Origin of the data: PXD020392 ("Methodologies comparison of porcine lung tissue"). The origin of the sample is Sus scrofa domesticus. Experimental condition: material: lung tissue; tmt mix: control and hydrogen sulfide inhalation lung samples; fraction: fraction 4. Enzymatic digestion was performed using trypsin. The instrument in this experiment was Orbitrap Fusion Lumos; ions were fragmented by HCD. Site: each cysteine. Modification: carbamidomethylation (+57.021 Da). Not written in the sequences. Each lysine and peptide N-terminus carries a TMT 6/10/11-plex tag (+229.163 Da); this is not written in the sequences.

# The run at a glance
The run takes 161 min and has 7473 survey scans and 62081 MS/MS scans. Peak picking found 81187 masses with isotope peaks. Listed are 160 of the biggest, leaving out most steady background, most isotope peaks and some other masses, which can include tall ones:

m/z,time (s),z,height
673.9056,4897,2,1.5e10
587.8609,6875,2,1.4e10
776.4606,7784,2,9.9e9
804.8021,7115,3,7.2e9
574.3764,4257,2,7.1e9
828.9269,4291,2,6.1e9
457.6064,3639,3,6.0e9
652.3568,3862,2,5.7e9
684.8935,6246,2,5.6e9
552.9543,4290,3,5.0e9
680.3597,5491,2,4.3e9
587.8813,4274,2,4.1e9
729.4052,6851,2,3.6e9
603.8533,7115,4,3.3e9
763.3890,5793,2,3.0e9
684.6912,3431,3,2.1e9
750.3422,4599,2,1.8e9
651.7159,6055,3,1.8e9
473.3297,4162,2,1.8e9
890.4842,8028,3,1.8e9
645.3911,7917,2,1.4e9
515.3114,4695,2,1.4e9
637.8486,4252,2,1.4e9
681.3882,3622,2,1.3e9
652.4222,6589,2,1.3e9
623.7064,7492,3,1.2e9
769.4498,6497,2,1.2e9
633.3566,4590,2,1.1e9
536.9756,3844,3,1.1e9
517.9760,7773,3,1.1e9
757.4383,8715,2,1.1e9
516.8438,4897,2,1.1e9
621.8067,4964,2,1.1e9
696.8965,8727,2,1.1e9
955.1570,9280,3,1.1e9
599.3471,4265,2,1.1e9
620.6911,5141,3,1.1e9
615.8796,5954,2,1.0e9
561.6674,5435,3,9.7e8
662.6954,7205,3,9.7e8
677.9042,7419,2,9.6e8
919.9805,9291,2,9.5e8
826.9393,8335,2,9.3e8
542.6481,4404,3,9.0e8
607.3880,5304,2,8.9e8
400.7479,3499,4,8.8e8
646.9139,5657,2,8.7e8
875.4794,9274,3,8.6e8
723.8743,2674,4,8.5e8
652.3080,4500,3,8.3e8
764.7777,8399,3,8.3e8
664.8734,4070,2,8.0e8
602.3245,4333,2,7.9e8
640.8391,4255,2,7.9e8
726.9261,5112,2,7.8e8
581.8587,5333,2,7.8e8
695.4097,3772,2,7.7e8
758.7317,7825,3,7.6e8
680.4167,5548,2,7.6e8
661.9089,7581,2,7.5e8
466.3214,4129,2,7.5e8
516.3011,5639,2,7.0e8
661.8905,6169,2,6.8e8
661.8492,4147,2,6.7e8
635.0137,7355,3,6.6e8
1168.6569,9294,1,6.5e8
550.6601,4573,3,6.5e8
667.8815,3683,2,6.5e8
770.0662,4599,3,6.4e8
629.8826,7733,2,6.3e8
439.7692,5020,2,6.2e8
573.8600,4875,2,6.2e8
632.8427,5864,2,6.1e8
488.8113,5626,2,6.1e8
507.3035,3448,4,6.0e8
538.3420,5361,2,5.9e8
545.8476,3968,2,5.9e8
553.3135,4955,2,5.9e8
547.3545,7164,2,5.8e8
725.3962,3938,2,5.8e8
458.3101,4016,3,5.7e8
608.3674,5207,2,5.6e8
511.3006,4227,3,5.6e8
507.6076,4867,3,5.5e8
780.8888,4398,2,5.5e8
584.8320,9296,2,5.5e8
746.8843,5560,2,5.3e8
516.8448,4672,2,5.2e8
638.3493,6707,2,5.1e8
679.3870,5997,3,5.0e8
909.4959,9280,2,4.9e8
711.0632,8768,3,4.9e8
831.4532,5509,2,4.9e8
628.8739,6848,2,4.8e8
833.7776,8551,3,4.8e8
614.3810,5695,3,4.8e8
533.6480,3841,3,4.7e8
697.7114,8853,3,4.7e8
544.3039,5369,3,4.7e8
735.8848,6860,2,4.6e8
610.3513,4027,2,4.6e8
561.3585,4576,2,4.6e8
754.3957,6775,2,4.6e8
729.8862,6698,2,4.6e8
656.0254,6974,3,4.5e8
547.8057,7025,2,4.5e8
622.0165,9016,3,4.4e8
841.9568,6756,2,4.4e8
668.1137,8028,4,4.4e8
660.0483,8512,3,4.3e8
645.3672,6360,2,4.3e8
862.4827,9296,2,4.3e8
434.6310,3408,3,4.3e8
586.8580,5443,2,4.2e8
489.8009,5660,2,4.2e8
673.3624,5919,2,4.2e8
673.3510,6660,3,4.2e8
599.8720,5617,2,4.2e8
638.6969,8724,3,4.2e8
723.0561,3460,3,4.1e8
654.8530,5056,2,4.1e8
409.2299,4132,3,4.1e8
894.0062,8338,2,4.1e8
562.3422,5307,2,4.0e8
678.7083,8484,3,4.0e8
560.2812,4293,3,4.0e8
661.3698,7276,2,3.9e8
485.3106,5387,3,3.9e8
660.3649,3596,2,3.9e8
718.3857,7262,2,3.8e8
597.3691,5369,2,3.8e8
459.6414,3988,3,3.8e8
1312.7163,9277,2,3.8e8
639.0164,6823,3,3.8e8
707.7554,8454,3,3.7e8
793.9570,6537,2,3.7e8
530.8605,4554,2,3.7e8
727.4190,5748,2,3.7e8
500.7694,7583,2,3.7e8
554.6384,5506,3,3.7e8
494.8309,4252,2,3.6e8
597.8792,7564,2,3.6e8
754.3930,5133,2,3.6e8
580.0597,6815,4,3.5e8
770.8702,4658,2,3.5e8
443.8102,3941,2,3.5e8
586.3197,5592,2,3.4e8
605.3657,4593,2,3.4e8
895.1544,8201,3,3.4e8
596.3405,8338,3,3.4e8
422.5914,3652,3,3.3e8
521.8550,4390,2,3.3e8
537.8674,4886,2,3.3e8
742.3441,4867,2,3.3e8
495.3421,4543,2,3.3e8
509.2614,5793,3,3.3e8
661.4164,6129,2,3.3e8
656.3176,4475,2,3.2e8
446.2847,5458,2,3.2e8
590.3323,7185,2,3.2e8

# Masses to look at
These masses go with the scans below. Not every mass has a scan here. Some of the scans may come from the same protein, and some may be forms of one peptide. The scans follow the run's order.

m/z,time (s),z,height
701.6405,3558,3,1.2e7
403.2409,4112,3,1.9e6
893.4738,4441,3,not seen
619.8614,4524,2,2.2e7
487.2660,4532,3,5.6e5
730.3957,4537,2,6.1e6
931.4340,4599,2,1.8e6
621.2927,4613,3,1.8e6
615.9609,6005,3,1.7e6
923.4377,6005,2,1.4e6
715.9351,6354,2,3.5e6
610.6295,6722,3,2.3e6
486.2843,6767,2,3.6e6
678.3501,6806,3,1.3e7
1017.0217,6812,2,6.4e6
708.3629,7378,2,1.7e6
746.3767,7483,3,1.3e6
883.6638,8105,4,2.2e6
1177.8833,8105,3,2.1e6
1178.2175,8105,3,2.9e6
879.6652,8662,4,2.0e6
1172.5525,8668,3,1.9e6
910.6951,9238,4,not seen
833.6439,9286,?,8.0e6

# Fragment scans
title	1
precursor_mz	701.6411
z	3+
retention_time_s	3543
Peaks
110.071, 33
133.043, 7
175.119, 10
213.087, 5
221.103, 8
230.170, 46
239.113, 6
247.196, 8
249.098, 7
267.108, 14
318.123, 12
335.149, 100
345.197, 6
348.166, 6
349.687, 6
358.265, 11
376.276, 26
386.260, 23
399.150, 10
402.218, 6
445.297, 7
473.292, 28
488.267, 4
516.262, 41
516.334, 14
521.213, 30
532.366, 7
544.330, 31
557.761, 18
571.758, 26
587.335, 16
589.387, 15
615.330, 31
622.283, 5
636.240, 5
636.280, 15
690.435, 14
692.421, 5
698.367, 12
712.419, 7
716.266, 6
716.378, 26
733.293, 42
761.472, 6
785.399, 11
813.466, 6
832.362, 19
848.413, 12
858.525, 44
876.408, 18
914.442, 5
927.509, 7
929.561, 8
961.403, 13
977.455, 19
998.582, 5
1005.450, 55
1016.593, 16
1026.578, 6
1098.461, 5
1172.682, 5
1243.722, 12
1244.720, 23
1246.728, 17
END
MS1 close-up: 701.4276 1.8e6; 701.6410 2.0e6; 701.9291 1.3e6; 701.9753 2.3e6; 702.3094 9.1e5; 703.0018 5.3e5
Interpretation: DGNVTCEHEVPDADCR
Confidence: 99%
Fragment annotation: immonium H = 110.07, immonium C(cam) = 133.04, y1 = 175.12, int. PD = 213.09, intact tag = 230.17, int. EH-28 = 239.11, int. EH-18 = 249.10, int. EH = 267.11, y2-17 = 318.12, y2 = 335.15, b1 = 345.20, int. PDAD = 399.15, b2 = 402.22, a3 = 488.27, b3 = 516.26, y4 = 521.21, b8(2+) = 571.76, a4 = 587.34, b4 = 615.33, y5 = 636.24, b9(2+) = 636.28, b5-18 = 698.37, y6-17 = 716.27, b5 = 716.38, y6 = 733.29, y7 = 832.36, a6 = 848.41, b6 = 876.41, y8 = 961.40, a7 = 977.46, b7 = 1005.45, y9 = 1098.46

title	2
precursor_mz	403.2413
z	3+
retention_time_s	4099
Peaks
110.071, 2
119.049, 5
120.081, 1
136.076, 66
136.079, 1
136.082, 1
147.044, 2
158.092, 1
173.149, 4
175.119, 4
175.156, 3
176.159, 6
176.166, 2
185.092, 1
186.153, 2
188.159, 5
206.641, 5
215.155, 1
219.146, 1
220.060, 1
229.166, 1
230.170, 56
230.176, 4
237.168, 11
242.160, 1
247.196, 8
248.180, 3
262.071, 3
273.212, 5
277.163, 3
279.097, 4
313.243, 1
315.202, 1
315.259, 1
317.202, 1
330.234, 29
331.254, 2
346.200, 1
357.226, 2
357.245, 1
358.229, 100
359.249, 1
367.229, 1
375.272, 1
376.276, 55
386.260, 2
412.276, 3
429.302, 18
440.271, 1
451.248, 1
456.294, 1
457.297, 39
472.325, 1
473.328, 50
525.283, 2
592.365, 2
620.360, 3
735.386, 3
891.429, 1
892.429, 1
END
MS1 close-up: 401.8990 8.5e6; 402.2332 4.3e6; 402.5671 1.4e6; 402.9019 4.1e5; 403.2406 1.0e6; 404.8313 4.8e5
Interpretation: AGVYDPK
Confidence: 60%
Runners-up: AGVYPDK [15%]
Fragment annotation (first sequence): immonium Y = 136.08, intact tag = 230.17, y2(2+) = 237.17, a1 = 273.21, int. YD = 279.10, a2 = 330.23, b2 = 358.23, y1-17 = 359.25, y1 = 376.28, a3 = 429.30, b3 = 457.30, y2 = 473.33, a4 = 592.37, b4 = 620.36, b5 = 735.39

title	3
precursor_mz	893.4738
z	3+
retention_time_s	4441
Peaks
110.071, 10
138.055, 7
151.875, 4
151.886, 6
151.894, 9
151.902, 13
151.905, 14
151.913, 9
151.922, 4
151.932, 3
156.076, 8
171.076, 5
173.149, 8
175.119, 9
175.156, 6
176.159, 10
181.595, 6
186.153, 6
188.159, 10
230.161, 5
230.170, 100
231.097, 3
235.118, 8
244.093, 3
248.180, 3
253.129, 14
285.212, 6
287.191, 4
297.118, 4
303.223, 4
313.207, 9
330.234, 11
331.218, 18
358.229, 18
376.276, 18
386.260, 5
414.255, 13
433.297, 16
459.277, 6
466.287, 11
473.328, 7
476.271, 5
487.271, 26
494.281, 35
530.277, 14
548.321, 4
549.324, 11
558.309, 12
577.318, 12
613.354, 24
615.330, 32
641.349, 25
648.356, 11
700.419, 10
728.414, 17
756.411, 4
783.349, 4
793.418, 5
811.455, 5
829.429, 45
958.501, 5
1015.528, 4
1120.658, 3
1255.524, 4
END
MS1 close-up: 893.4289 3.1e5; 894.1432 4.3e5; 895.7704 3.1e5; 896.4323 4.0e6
Interpretation: QEAGITEGQGTAGEEEEKK
Confidence: 99%
Fragment annotation: intact tag = 230.17, a1 = 330.23, b1 = 358.23, y1 = 376.28, a2 = 459.28, b2 = 487.27, b3 = 558.31, b4 = 615.33, a5 = 700.42, b5 = 728.41, b6-18 = 811.46, b7 = 958.50, b8 = 1015.53, y5 = 1120.66

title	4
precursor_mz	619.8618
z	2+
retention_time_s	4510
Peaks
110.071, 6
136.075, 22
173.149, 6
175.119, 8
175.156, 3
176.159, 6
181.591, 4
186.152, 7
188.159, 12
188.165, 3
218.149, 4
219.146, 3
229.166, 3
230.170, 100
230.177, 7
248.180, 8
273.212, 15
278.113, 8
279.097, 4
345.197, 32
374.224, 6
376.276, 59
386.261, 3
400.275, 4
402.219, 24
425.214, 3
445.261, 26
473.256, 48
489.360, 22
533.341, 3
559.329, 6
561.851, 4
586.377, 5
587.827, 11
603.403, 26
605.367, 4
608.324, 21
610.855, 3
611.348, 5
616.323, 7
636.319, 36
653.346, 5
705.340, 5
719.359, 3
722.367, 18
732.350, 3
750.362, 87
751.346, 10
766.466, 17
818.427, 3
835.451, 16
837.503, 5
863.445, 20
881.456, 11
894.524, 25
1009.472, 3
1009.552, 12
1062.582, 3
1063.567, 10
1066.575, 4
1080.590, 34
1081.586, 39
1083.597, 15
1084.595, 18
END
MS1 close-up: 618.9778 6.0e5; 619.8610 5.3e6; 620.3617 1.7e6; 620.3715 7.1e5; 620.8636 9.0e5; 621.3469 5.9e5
Interpretation: DGAYNIK
Confidence: 99%
Fragment annotation: immonium Y = 136.08, intact tag = 230.17, int. YN = 278.11, b1 = 345.20, a2 = 374.22, y1 = 376.28, b2 = 402.22, a3 = 445.26, b3 = 473.26, y2 = 489.36, y3-17 = 586.38, y3 = 603.40, a4 = 608.32, p-18(2+) = 610.86, p-17(2+) = 611.35, b4 = 636.32, a5 = 722.37, b5-18 = 732.35, b5 = 750.36, y4 = 766.47, a6 = 835.45, y5 = 837.50, b6 = 863.45, y6 = 894.52

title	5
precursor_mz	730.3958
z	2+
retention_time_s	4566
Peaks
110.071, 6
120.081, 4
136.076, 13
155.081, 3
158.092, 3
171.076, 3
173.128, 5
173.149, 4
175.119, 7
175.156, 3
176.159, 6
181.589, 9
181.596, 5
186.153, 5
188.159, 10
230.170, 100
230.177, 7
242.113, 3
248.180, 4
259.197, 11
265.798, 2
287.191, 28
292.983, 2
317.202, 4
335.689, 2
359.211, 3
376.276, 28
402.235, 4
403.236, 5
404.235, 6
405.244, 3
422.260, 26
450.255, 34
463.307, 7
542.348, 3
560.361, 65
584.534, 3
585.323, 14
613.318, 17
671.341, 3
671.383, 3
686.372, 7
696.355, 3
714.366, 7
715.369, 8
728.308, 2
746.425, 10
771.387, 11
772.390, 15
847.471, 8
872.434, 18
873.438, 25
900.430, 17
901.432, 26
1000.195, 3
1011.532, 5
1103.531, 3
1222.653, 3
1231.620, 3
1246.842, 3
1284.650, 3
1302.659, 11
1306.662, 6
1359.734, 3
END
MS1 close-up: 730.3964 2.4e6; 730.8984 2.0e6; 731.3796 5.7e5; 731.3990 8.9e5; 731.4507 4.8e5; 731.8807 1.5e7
Interpretation: GYYTGEPSK
Confidence: 99%
Fragment annotation: immonium Y = 136.08, intact tag = 230.17, a1 = 259.20, b1 = 287.19, y1 = 376.28, a2 = 422.26, b2 = 450.26, y2 = 463.31, y3-18 = 542.35, y3 = 560.36, a3 = 585.32, b3 = 613.32, a4 = 686.37, b4-18 = 696.36, b4 = 714.37, y5 = 746.43, b5 = 771.39, y6 = 847.47, a6 = 872.43, b6 = 900.43

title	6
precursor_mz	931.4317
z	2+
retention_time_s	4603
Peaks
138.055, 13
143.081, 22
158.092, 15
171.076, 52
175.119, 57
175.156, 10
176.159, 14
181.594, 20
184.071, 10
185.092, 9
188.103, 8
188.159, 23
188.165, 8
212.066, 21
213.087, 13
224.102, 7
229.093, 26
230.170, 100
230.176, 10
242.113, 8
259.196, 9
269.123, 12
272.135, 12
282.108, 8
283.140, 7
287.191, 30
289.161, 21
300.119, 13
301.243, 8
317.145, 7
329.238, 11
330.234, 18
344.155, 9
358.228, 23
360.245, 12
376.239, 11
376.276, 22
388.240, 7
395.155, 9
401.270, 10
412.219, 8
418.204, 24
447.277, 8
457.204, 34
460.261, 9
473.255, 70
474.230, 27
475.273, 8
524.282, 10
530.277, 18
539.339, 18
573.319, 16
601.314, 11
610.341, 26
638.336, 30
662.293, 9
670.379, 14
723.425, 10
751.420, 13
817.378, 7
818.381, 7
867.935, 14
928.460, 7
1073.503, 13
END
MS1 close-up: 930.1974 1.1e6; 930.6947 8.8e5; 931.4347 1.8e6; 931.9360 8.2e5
Interpretation: GTSYLM[+15.9949]M[+15.9949]GQVDENR
Confidence: 99%
Fragment annotation: y1-17 = 158.09, y1 = 175.12, intact tag = 230.17, a1 = 259.20, y2-17 = 272.14, b1 = 287.19, y2 = 289.16, a2 = 360.25, b2 = 388.24, y3 = 418.20, a3 = 447.28, b3 = 475.27, a4 = 610.34, b4 = 638.34, a5 = 723.43, b5 = 751.42, y7 = 817.38, y7+i = 818.38

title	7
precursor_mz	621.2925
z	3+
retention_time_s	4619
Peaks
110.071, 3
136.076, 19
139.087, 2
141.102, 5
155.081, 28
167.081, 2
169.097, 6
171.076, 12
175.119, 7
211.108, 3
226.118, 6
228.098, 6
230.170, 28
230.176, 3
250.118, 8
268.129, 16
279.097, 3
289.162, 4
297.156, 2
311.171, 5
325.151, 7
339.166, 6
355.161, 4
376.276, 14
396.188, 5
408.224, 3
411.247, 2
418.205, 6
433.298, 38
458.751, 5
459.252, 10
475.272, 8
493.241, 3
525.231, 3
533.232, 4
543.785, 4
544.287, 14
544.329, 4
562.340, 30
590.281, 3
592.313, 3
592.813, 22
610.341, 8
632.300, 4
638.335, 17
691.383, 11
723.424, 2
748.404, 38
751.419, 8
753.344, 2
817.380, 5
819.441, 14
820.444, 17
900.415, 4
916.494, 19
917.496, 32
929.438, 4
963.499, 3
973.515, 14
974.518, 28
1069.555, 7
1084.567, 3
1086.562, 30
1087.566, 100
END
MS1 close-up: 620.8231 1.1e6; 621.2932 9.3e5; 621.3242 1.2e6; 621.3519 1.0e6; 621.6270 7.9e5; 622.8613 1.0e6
The same neutral mass as scan 6, at another charge and at about the same time. Shared peaks include that scan's b3, b4, b5, y1, y2, y3 and y7.
Interpretation: GTSYLM[+15.9949]M[+15.9949]GQVDENR
Confidence: 90%
Fragment annotation: immonium Y = 136.08, y1 = 175.12, intact tag = 230.17, y2 = 289.16, y3 = 418.21, b3 = 475.27, y4 = 533.23, a4 = 610.34, y5 = 632.30, b4 = 638.34, a5 = 723.42, b5 = 751.42, y7 = 817.38, y8-64 = 900.42

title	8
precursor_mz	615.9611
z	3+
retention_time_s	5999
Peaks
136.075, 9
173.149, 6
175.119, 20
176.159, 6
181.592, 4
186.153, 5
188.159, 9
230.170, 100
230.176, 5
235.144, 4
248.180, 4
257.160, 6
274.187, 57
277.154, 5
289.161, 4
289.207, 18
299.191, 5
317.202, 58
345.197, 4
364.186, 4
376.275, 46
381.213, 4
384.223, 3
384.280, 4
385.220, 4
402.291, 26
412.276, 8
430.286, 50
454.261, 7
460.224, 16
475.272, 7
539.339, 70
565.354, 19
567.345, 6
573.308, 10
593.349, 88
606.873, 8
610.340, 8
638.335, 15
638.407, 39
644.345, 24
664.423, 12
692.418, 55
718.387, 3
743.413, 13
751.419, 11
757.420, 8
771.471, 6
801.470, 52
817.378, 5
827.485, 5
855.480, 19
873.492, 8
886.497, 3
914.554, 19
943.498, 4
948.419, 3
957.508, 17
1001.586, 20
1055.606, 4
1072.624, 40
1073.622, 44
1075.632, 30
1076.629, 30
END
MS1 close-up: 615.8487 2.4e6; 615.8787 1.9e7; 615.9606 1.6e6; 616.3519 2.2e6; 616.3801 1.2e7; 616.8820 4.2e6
Relative to scan 6, this peptide measures about 15.99 Da lighter. Shared peaks include scan 6's b3, b4, b5, y1, y2 and y7.
Interpretation: GTSYLM[+15.9949]MGQVDENR
Confidence: 75%
Runners-up: GTSYLMM[+15.9949]GQVDENR [15%]
Fragment annotation (first sequence): immonium Y = 136.08, y1 = 175.12, intact tag = 230.17, y2 = 289.16, b3 = 475.27, a4 = 610.34, b4 = 638.34, b5 = 751.42, y7 = 817.38, y8 = 948.42

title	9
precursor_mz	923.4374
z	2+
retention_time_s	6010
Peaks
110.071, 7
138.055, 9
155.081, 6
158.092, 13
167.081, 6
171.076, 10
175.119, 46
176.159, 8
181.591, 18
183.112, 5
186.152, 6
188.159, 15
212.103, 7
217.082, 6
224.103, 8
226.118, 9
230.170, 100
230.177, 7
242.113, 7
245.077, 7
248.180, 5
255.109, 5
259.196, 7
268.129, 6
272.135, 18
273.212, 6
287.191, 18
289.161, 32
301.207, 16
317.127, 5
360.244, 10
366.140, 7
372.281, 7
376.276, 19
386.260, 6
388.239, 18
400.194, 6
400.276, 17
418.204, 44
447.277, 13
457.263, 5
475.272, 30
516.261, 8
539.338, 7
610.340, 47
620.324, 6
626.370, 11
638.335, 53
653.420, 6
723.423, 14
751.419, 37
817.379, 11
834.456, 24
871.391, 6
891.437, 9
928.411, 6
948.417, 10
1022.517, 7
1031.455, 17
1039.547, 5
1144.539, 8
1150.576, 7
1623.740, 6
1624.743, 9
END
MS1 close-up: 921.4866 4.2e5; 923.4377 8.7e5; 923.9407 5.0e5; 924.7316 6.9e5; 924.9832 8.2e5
Relative to scan 6, this peptide measures about 15.99 Da lighter. Recurring here: scan 6's b2, b3, b4, b5, y1, y2, y3 and y7.
Interpretation: GTSYLM[+15.9949]MGQVDENR
Confidence: 90%
Runners-up: GTSYLMM[+15.9949]GQVDENR [5%]
Fragment annotation (first sequence): y1-17 = 158.09, y1 = 175.12, int. DE-28 = 217.08, intact tag = 230.17, int. DE = 245.08, a1 = 259.20, y2-17 = 272.14, b1 = 287.19, y2 = 289.16, int. MGQ = 317.13, a2 = 360.24, b2 = 388.24, y3-18 = 400.19, y3 = 418.20, a3 = 447.28, b3-18 = 457.26, b3 = 475.27, a4 = 610.34, b4-18 = 620.32, b4 = 638.34, a5 = 723.42, b5 = 751.42, y7 = 817.38, b6-64 = 834.46, p-64(2+) = 891.44, y8 = 948.42, b8-64 = 1022.52, y9-64 = 1031.46, y10-64 = 1144.54, b9-64 = 1150.58

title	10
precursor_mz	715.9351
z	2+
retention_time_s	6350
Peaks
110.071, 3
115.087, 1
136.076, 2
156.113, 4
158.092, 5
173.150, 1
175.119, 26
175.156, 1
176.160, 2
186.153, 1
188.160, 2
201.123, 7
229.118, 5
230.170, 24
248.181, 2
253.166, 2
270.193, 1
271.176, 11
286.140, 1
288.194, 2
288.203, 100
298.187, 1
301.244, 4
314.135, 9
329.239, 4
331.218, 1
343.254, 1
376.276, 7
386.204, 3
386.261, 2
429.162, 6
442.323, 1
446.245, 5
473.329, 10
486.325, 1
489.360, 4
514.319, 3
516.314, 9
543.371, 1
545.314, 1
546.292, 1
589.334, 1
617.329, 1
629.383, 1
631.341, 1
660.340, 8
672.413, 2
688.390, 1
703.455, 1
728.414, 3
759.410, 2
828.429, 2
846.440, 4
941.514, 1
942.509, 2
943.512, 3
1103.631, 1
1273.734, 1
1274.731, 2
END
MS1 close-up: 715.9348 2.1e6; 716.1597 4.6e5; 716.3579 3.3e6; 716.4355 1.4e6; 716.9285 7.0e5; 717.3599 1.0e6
Interpretation: VGQVDVDIK
Confidence: 90%
Fragment annotation: intact tag = 230.17, a1 = 301.24, b1 = 329.24, y1 = 376.28, b2 = 386.26, a3 = 486.33, y2 = 489.36, b3 = 514.32, y4 = 703.46, b5 = 728.41, b7 = 942.51

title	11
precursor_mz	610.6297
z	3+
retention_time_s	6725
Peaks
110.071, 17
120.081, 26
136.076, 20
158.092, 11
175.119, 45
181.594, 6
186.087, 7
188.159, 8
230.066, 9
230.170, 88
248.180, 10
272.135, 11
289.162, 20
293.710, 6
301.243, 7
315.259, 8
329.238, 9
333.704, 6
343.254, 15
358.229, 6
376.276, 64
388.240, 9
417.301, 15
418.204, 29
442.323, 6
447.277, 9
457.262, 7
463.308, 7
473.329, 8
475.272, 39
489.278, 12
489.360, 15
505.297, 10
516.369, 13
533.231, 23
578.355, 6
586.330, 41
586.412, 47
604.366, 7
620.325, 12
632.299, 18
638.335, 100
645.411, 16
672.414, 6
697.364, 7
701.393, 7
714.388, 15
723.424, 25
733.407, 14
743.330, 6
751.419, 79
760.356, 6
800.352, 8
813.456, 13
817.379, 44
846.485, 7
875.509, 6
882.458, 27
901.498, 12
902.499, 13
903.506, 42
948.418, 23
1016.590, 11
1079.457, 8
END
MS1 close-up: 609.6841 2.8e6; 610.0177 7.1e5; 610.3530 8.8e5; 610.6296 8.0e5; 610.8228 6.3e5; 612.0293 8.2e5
Compared with scan 9, this peptide measures about 15.99 Da lighter. Recurring here: scan 9's b3, b4, b5, y1, y2, y3, y7 and y8.
Interpretation: GTSYLMMGQVDENR
Confidence: 99%
Fragment annotation: immonium Y = 136.08, y1-17 = 158.09, y1 = 175.12, int. GQ = 186.09, intact tag = 230.17, y2-17 = 272.14, y2 = 289.16, b2 = 388.24, y3 = 418.20, a3 = 447.28, b3-18 = 457.26, b3 = 475.27, y4 = 533.23, b4-18 = 620.33, y5 = 632.30, b4 = 638.34, a5 = 723.42, b5-18 = 733.41, y6-17 = 743.33, b5 = 751.42, y6 = 760.36, y7-17 = 800.35, y7 = 817.38, b6 = 882.46, y8 = 948.42, y9 = 1079.46

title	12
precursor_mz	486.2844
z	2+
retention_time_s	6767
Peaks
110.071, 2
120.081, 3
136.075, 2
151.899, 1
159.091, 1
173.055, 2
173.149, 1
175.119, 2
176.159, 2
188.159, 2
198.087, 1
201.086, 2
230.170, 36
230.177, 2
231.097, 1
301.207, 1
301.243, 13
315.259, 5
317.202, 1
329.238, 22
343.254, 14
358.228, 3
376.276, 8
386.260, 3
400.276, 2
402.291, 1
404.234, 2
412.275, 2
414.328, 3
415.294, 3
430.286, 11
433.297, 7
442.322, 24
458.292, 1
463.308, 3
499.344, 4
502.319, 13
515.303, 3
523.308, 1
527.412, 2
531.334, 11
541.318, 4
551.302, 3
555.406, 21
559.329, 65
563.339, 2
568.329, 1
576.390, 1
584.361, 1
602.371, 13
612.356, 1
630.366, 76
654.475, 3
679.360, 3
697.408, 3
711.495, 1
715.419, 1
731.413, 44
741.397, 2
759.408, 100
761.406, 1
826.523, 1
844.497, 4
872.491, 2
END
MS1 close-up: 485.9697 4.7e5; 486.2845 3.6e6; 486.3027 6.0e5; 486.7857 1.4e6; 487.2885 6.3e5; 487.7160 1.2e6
Interpretation: none found

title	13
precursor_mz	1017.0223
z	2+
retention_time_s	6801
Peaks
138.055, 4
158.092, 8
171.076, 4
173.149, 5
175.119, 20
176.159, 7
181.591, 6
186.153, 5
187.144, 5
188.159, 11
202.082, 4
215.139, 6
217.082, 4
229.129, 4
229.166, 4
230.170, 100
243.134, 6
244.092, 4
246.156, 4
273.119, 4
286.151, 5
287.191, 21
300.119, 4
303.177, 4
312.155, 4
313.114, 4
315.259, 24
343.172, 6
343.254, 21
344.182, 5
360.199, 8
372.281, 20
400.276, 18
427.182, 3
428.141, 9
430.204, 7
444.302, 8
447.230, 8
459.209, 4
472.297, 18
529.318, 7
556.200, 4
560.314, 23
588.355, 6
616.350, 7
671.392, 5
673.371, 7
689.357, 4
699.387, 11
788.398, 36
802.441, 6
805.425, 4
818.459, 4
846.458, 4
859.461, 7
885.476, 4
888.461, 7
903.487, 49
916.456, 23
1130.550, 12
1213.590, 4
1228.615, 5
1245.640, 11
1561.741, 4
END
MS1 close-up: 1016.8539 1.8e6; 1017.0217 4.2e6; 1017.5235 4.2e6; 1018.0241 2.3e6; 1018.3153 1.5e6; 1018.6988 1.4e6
Interpretation: IEGSGDQVDTLELSGGAR
Confidence: 99%
Fragment annotation: y1-17 = 158.09, y1 = 175.12, int. TL-28 = 187.14, int. GSG = 202.08, int. TL = 215.14, int. DT = 217.08, y2-17 = 229.13, intact tag = 230.17, int. LE = 243.13, int. DQ = 244.09, y2 = 246.16, int. SGGA = 273.12, y3-17 = 286.15, y3 = 303.18, a1 = 315.26, y4-17 = 343.17, b1 = 343.25, int. TLE = 344.18, y4 = 360.20, y5-17 = 430.20, a2 = 444.30, y5 = 447.23, int. DTLE = 459.21, b2 = 472.30, b3 = 529.32, y6 = 560.31, a4 = 588.36, b4 = 616.35, b5 = 673.37, y7 = 689.36, b6 = 788.40, y8 = 802.44, y9-18 = 885.48, a7 = 888.46, y9 = 903.49, b7 = 916.46, b9 = 1130.55, b10-18 = 1213.59, y12-17 = 1228.62, y12 = 1245.64, y16 = 1561.74

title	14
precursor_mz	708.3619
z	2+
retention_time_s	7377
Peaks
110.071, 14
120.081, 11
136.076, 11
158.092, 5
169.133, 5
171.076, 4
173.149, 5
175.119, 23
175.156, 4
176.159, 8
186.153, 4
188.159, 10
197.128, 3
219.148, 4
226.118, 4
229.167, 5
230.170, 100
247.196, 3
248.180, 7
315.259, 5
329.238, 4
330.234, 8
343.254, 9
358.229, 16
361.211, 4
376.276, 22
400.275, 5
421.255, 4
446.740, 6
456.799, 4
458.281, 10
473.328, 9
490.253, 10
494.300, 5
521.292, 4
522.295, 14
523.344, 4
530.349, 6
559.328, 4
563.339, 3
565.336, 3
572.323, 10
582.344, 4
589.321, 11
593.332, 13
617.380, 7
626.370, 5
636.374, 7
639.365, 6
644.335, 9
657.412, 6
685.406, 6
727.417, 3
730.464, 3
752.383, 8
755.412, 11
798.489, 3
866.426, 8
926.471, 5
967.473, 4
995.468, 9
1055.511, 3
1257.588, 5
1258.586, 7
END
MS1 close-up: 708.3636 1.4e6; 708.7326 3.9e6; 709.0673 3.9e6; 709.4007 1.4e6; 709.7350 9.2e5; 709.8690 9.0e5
Interpretation: MEVYNEFVR
Confidence: 99%
Fragment annotation: immonium F = 120.08, immonium Y = 136.08, y1-17 = 158.09, y1 = 175.12, intact tag = 230.17, b1 = 361.21, y3 = 421.26, b2 = 490.25, b3 = 589.32, b4 = 752.38, b5 = 866.43, y7 = 926.47, a6 = 967.47, b6 = 995.47, y8 = 1055.51

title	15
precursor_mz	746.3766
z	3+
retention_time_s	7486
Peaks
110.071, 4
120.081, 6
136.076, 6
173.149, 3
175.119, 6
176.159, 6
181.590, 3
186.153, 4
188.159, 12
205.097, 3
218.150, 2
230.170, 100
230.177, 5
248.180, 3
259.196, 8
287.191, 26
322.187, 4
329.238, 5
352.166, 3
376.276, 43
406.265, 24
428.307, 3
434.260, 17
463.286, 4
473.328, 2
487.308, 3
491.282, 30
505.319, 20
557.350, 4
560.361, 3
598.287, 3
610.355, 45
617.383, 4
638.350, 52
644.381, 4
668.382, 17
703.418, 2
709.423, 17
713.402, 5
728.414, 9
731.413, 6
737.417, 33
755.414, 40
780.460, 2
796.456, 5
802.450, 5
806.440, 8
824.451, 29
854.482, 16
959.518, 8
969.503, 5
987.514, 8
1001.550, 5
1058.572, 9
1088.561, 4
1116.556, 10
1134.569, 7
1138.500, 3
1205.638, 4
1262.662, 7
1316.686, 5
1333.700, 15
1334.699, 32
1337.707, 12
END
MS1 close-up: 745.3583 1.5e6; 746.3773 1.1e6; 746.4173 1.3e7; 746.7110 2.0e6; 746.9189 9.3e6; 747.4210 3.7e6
Interpretation: VVESSAPSLTNDEVEEFR
Confidence: 90%
Fragment annotation: immonium F = 120.08, y1 = 175.12, intact tag = 230.17, y2 = 322.19, b1 = 329.24, b2 = 428.31, b3 = 557.35, b4 = 644.38, a5 = 703.42, b5-18 = 713.40, b5 = 731.41, b6 = 802.45, y9 = 1138.50
Likely co-fragmented peptide: GFGFVSYEK [z=2] - y1 = 376.28, b2 = 434.26, b3 = 491.28, y2 = 505.32, b4 = 638.35, y3 = 668.38, b5 = 737.42, y4 = 755.41, b6 = 824.45, y5 = 854.48, b7 = 987.51, y6 = 1001.55, y7 = 1058.57, b8 = 1116.56, y8 = 1205.64

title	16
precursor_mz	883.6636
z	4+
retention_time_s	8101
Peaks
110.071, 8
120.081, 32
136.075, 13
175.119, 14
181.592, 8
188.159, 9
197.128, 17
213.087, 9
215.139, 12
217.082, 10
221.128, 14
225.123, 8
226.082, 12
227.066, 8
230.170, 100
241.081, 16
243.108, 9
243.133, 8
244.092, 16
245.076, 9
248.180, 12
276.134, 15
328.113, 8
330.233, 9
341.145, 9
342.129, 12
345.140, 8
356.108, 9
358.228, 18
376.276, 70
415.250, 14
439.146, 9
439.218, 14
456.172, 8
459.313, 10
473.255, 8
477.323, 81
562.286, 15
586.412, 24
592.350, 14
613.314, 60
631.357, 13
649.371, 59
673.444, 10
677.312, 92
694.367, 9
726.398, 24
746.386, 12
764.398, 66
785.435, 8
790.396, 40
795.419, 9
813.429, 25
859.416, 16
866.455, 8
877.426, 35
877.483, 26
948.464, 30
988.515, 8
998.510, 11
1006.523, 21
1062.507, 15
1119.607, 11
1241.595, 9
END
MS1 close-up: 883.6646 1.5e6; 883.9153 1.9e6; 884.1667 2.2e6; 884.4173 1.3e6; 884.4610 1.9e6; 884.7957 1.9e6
Interpretation: QGM[+15.9949]DLSANQDEETDQETFQLEIDGDTK
Confidence: 99%
Fragment annotation: immonium F = 120.08, int. LE-28 = 215.14, int. TD = 217.08, int. LE-18 = 225.12, int. DE-18 = 227.07, intact tag = 230.17, int. NQ = 243.11, int. LE = 243.13, int. QD = 244.09, int. DE = 245.08, int. FQ = 276.13, a1 = 330.23, int. TDQ = 345.14, b1 = 358.23, y1 = 376.28, b2 = 415.25, y2-18 = 459.31, y2 = 477.32, b3 = 562.29, y3 = 592.35, b4-64 = 613.31, y4-18 = 631.36, y4 = 649.37, b4 = 677.31, b5-64 = 726.40, y5-18 = 746.39, y5 = 764.40, b5 = 790.40, b6-64 = 813.43, b6-18 = 859.42, b6 = 877.43, y6 = 877.48, b7 = 948.46, y7-18 = 988.52, b8-64 = 998.51, y7 = 1006.52, b8 = 1062.51, y8 = 1119.61, b10-64 = 1241.60

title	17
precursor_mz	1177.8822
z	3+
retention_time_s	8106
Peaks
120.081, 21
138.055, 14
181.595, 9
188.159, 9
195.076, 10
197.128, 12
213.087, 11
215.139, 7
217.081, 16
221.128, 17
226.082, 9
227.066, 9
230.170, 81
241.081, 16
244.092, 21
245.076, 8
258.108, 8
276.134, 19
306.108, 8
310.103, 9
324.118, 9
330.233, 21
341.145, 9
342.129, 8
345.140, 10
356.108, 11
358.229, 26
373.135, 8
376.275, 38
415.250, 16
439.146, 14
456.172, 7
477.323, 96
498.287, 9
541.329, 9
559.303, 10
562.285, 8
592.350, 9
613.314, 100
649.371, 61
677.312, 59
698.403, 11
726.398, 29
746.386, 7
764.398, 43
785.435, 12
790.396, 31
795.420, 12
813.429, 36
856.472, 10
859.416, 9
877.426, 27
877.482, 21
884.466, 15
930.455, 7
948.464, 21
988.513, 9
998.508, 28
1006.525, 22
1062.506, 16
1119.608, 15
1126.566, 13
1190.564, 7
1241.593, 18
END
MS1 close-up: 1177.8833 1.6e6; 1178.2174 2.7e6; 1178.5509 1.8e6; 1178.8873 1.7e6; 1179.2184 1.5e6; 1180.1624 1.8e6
Same neutral mass as scan 16, at another charge and at about the same time. Shared peaks include that scan's y1, y2, y3, y4, y5, y6, y7 and y8.
Interpretation: QGM[+15.9949]DLSANQDEETDQETFQLEIDGDTK
Confidence: 99%
Fragment annotation: immonium F = 120.08, int. TD = 217.08, int. DE-18 = 227.07, intact tag = 230.17, int. QD = 244.09, int. DE = 245.08, int. QE = 258.11, int. FQ = 276.13, a1 = 330.23, int. TDQ = 345.14, b1 = 358.23, int. QDE = 373.14, y1 = 376.28, b2 = 415.25, y2 = 477.32, b3-64 = 498.29, b3 = 562.29, y3 = 592.35, b4-64 = 613.31, y4 = 649.37, b4 = 677.31, b5-64 = 726.40, y5-18 = 746.39, y5 = 764.40, b5 = 790.40, b6-64 = 813.43, b6-18 = 859.42, b6 = 877.43, y6 = 877.48, b7-64 = 884.47, b7-18 = 930.46, b7 = 948.46, y7-18 = 988.51, b8-64 = 998.51, y7 = 1006.53, b8 = 1062.51, y8 = 1119.61, b9-64 = 1126.57, b9 = 1190.56, b10-64 = 1241.59

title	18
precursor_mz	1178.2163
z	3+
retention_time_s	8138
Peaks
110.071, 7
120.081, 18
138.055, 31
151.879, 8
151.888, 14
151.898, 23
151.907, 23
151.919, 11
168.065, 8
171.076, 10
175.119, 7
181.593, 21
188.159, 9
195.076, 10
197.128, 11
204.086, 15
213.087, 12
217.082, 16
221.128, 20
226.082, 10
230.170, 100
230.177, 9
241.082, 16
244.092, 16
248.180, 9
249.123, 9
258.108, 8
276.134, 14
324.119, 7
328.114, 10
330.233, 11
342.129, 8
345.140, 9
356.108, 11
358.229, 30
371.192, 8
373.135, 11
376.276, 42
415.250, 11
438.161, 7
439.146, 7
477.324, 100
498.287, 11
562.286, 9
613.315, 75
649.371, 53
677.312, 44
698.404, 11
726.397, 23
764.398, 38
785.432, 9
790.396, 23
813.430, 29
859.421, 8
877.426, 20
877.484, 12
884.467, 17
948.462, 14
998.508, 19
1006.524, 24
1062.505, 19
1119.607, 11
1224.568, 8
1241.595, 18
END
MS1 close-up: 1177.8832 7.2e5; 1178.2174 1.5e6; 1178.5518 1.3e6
Interpretation: QGM[+15.9949]DLSANQDEETDQETFQLEIDGDTK picked at isotope +1
Confidence: 98%
Fragment annotation: immonium F = 120.08, intact tag = 230.17, a1 = 330.23, int. TDQ = 345.14, b1 = 358.23, int. QLE = 371.19, int. QDE = 373.14, y1 = 376.28, b2 = 415.25, y2 = 477.32, b3-64 = 498.29, b3 = 562.29, b4-64 = 613.32, y4 = 649.37, b4 = 677.31, b5-64 = 726.40, y5 = 764.40, b5 = 790.40, b6-64 = 813.43, b6-18 = 859.42, b6 = 877.43, y6 = 877.48, b7-64 = 884.47, b7 = 948.46, b8-64 = 998.51, y7 = 1006.52, b8 = 1062.51, y8 = 1119.61, b10-64 = 1241.60

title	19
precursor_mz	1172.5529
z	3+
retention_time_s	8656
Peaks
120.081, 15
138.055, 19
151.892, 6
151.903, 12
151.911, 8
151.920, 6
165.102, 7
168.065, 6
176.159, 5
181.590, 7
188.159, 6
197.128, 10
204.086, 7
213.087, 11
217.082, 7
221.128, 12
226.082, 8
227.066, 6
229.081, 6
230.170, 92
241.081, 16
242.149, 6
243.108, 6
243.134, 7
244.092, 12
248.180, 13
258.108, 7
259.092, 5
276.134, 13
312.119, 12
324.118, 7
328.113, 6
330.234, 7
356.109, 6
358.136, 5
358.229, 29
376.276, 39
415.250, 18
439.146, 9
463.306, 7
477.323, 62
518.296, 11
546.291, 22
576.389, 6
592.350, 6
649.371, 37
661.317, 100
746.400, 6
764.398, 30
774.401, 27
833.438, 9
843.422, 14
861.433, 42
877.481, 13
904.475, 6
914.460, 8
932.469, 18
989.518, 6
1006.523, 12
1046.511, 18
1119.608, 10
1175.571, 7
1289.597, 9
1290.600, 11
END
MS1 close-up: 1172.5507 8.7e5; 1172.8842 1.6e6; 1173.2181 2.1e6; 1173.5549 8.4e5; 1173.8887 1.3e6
Against scan 17, the neutral mass is about 15.99 Da lighter. Shared peaks include that scan's y1, y2, y3, y4, y5, y6, y7 and y8. Moved by the same mass: that scan's b3 to 546.29, b4 to 661.32, b5 to 774.40, b6 to 861.43, b7 to 932.47.
Interpretation: QGMDLSANQDEETDQETFQLEIDGDTK
Confidence: 99%
Fragment annotation: immonium F = 120.08, int. TD = 217.08, intact tag = 230.17, int. EE-18 = 241.08, int. QL = 242.15, int. NQ = 243.11, int. LE = 243.13, int. QD = 244.09, int. QE = 258.11, int. EE = 259.09, int. FQ = 276.13, a1 = 330.23, int. NQD = 358.14, b1 = 358.23, y1 = 376.28, b2 = 415.25, y2 = 477.32, a3 = 518.30, b3 = 546.29, y3 = 592.35, y4 = 649.37, b4 = 661.32, y5 = 764.40, b5 = 774.40, a6 = 833.44, b6-18 = 843.42, b6 = 861.43, y6 = 877.48, a7 = 904.48, b7-18 = 914.46, b7 = 932.47, y7 = 1006.52, b8 = 1046.51, y8 = 1119.61, b10 = 1289.60, b10+i = 1290.60

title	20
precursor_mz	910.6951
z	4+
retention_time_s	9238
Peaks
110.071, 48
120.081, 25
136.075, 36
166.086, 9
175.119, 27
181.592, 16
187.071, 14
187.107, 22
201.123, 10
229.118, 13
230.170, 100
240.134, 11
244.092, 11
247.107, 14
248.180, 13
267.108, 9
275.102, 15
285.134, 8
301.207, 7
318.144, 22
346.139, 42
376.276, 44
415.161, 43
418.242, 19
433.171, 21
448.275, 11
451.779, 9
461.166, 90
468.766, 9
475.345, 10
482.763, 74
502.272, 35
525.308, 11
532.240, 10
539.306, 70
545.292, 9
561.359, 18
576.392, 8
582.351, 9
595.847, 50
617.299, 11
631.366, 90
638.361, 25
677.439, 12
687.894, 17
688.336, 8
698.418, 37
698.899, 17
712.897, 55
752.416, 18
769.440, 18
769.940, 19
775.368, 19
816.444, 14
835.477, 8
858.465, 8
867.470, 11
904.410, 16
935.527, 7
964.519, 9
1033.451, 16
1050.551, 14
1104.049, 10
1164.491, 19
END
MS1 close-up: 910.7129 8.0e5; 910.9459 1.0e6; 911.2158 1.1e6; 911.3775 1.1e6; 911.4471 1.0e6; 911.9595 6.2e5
Interpretation: AFIHHELLAYLYSSADQSSLMEESADQAQR
Confidence: 99%
Fragment annotation: immonium H = 110.07, immonium F = 120.08, immonium Y = 136.08, y1 = 175.12, int. AD = 187.07, int. SL = 201.12, intact tag = 230.17, int. DQ = 244.09, int. HE = 267.11, b1 = 301.21, b5(2+) = 418.24, b2 = 448.28, b6(2+) = 482.76, y4 = 502.27, b7(2+) = 539.31, b3 = 561.36, b8(2+) = 595.85, y5 = 617.30, b9(2+) = 631.37, y6 = 688.34, b4 = 698.42, b10(2+) = 712.90, b11(2+) = 769.44, b11(2+)+i = 769.94, y7 = 775.37, b5 = 835.48, y8 = 904.41, b6 = 964.52, y9 = 1033.45, y10 = 1164.49

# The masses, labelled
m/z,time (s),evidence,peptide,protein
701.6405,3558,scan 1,DGNVTCEHEVPDADCR,FSCN1
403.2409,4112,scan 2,AGVYDPK (uncertain),-
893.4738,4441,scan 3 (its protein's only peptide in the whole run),QEAGITEGQGTAGEEEEKK,DENR (rests on one peptide)
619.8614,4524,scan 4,DGAYNIK,FSCN1
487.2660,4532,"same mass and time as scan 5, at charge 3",GYYTGEPSK,MGST3
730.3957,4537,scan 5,GYYTGEPSK,MGST3
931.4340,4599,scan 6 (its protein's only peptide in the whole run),GTSYLM[+15.9949]M[+15.9949]GQVDENR,Procollagen C-endopeptidase enhancer 1 (A0A8D1G8D9) (rests on one peptide)
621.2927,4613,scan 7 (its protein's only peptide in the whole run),GTSYLM[+15.9949]M[+15.9949]GQVDENR,Procollagen C-endopeptidase enhancer 1 (A0A8D1G8D9) (rests on one peptide)
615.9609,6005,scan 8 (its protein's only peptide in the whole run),GTSYLM[+15.9949]MGQVDENR (site uncertain),Procollagen C-endopeptidase enhancer 1 (A0A8D1G8D9) (rests on one peptide)
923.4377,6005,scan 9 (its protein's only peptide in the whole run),GTSYLM[+15.9949]MGQVDENR (site uncertain),Procollagen C-endopeptidase enhancer 1 (A0A8D1G8D9) (rests on one peptide)
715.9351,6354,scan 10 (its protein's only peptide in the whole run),VGQVDVDIK,Kinesin family member 1C (A0A8D1LK88) (rests on one peptide)
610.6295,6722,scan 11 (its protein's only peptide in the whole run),GTSYLMMGQVDENR,Procollagen C-endopeptidase enhancer 1 (A0A8D1G8D9) (rests on one peptide)
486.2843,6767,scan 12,unlabelled,-
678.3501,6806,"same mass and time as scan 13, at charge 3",IEGSGDQVDTLELSGGAR,Dynamin-2 (A0A481AK06)
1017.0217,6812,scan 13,IEGSGDQVDTLELSGGAR,Dynamin-2 (A0A481AK06)
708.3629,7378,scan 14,MEVYNEFVR,ATP-dependent RNA helicase (A0A481A8Q6)
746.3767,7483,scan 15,VVESSAPSLTNDEVEEFR,ATP-dependent RNA helicase (A0A481A8Q6)
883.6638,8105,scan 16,QGM[+15.9949]DLSANQDEETDQETFQLEIDGDTK,FSCN1
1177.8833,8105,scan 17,QGM[+15.9949]DLSANQDEETDQETFQLEIDGDTK,FSCN1
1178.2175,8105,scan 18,QGM[+15.9949]DLSANQDEETDQETFQLEIDGDTK picked at isotope +1,FSCN1
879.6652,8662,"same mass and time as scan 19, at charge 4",QGMDLSANQDEETDQETFQLEIDGDTK,FSCN1
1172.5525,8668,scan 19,QGMDLSANQDEETDQETFQLEIDGDTK,FSCN1
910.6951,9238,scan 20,AFIHHELLAYLYSSADQSSLMEESADQAQR,Dynamin-2 (A0A481AK06)
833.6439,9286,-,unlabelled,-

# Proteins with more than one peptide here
- Scans 1, 4, 16, 17, 18 and 19: 3 peptides of Fascin (FSCN1, A0A4X1TNB7). These scans cover residues 75-90, 277-303 and 420-426 of its 547 residues.
- Scans 13 and 20: 2 peptides of Dynamin-2 (A0A481AK06). These scans cover residues 344-361 and 699-728 of its 881 residues.
- Scans 14 and 15: 2 peptides of ATP-dependent RNA helicase (A0A481A8Q6). These scans cover residues 355-363 and 533-550 of its 877 residues.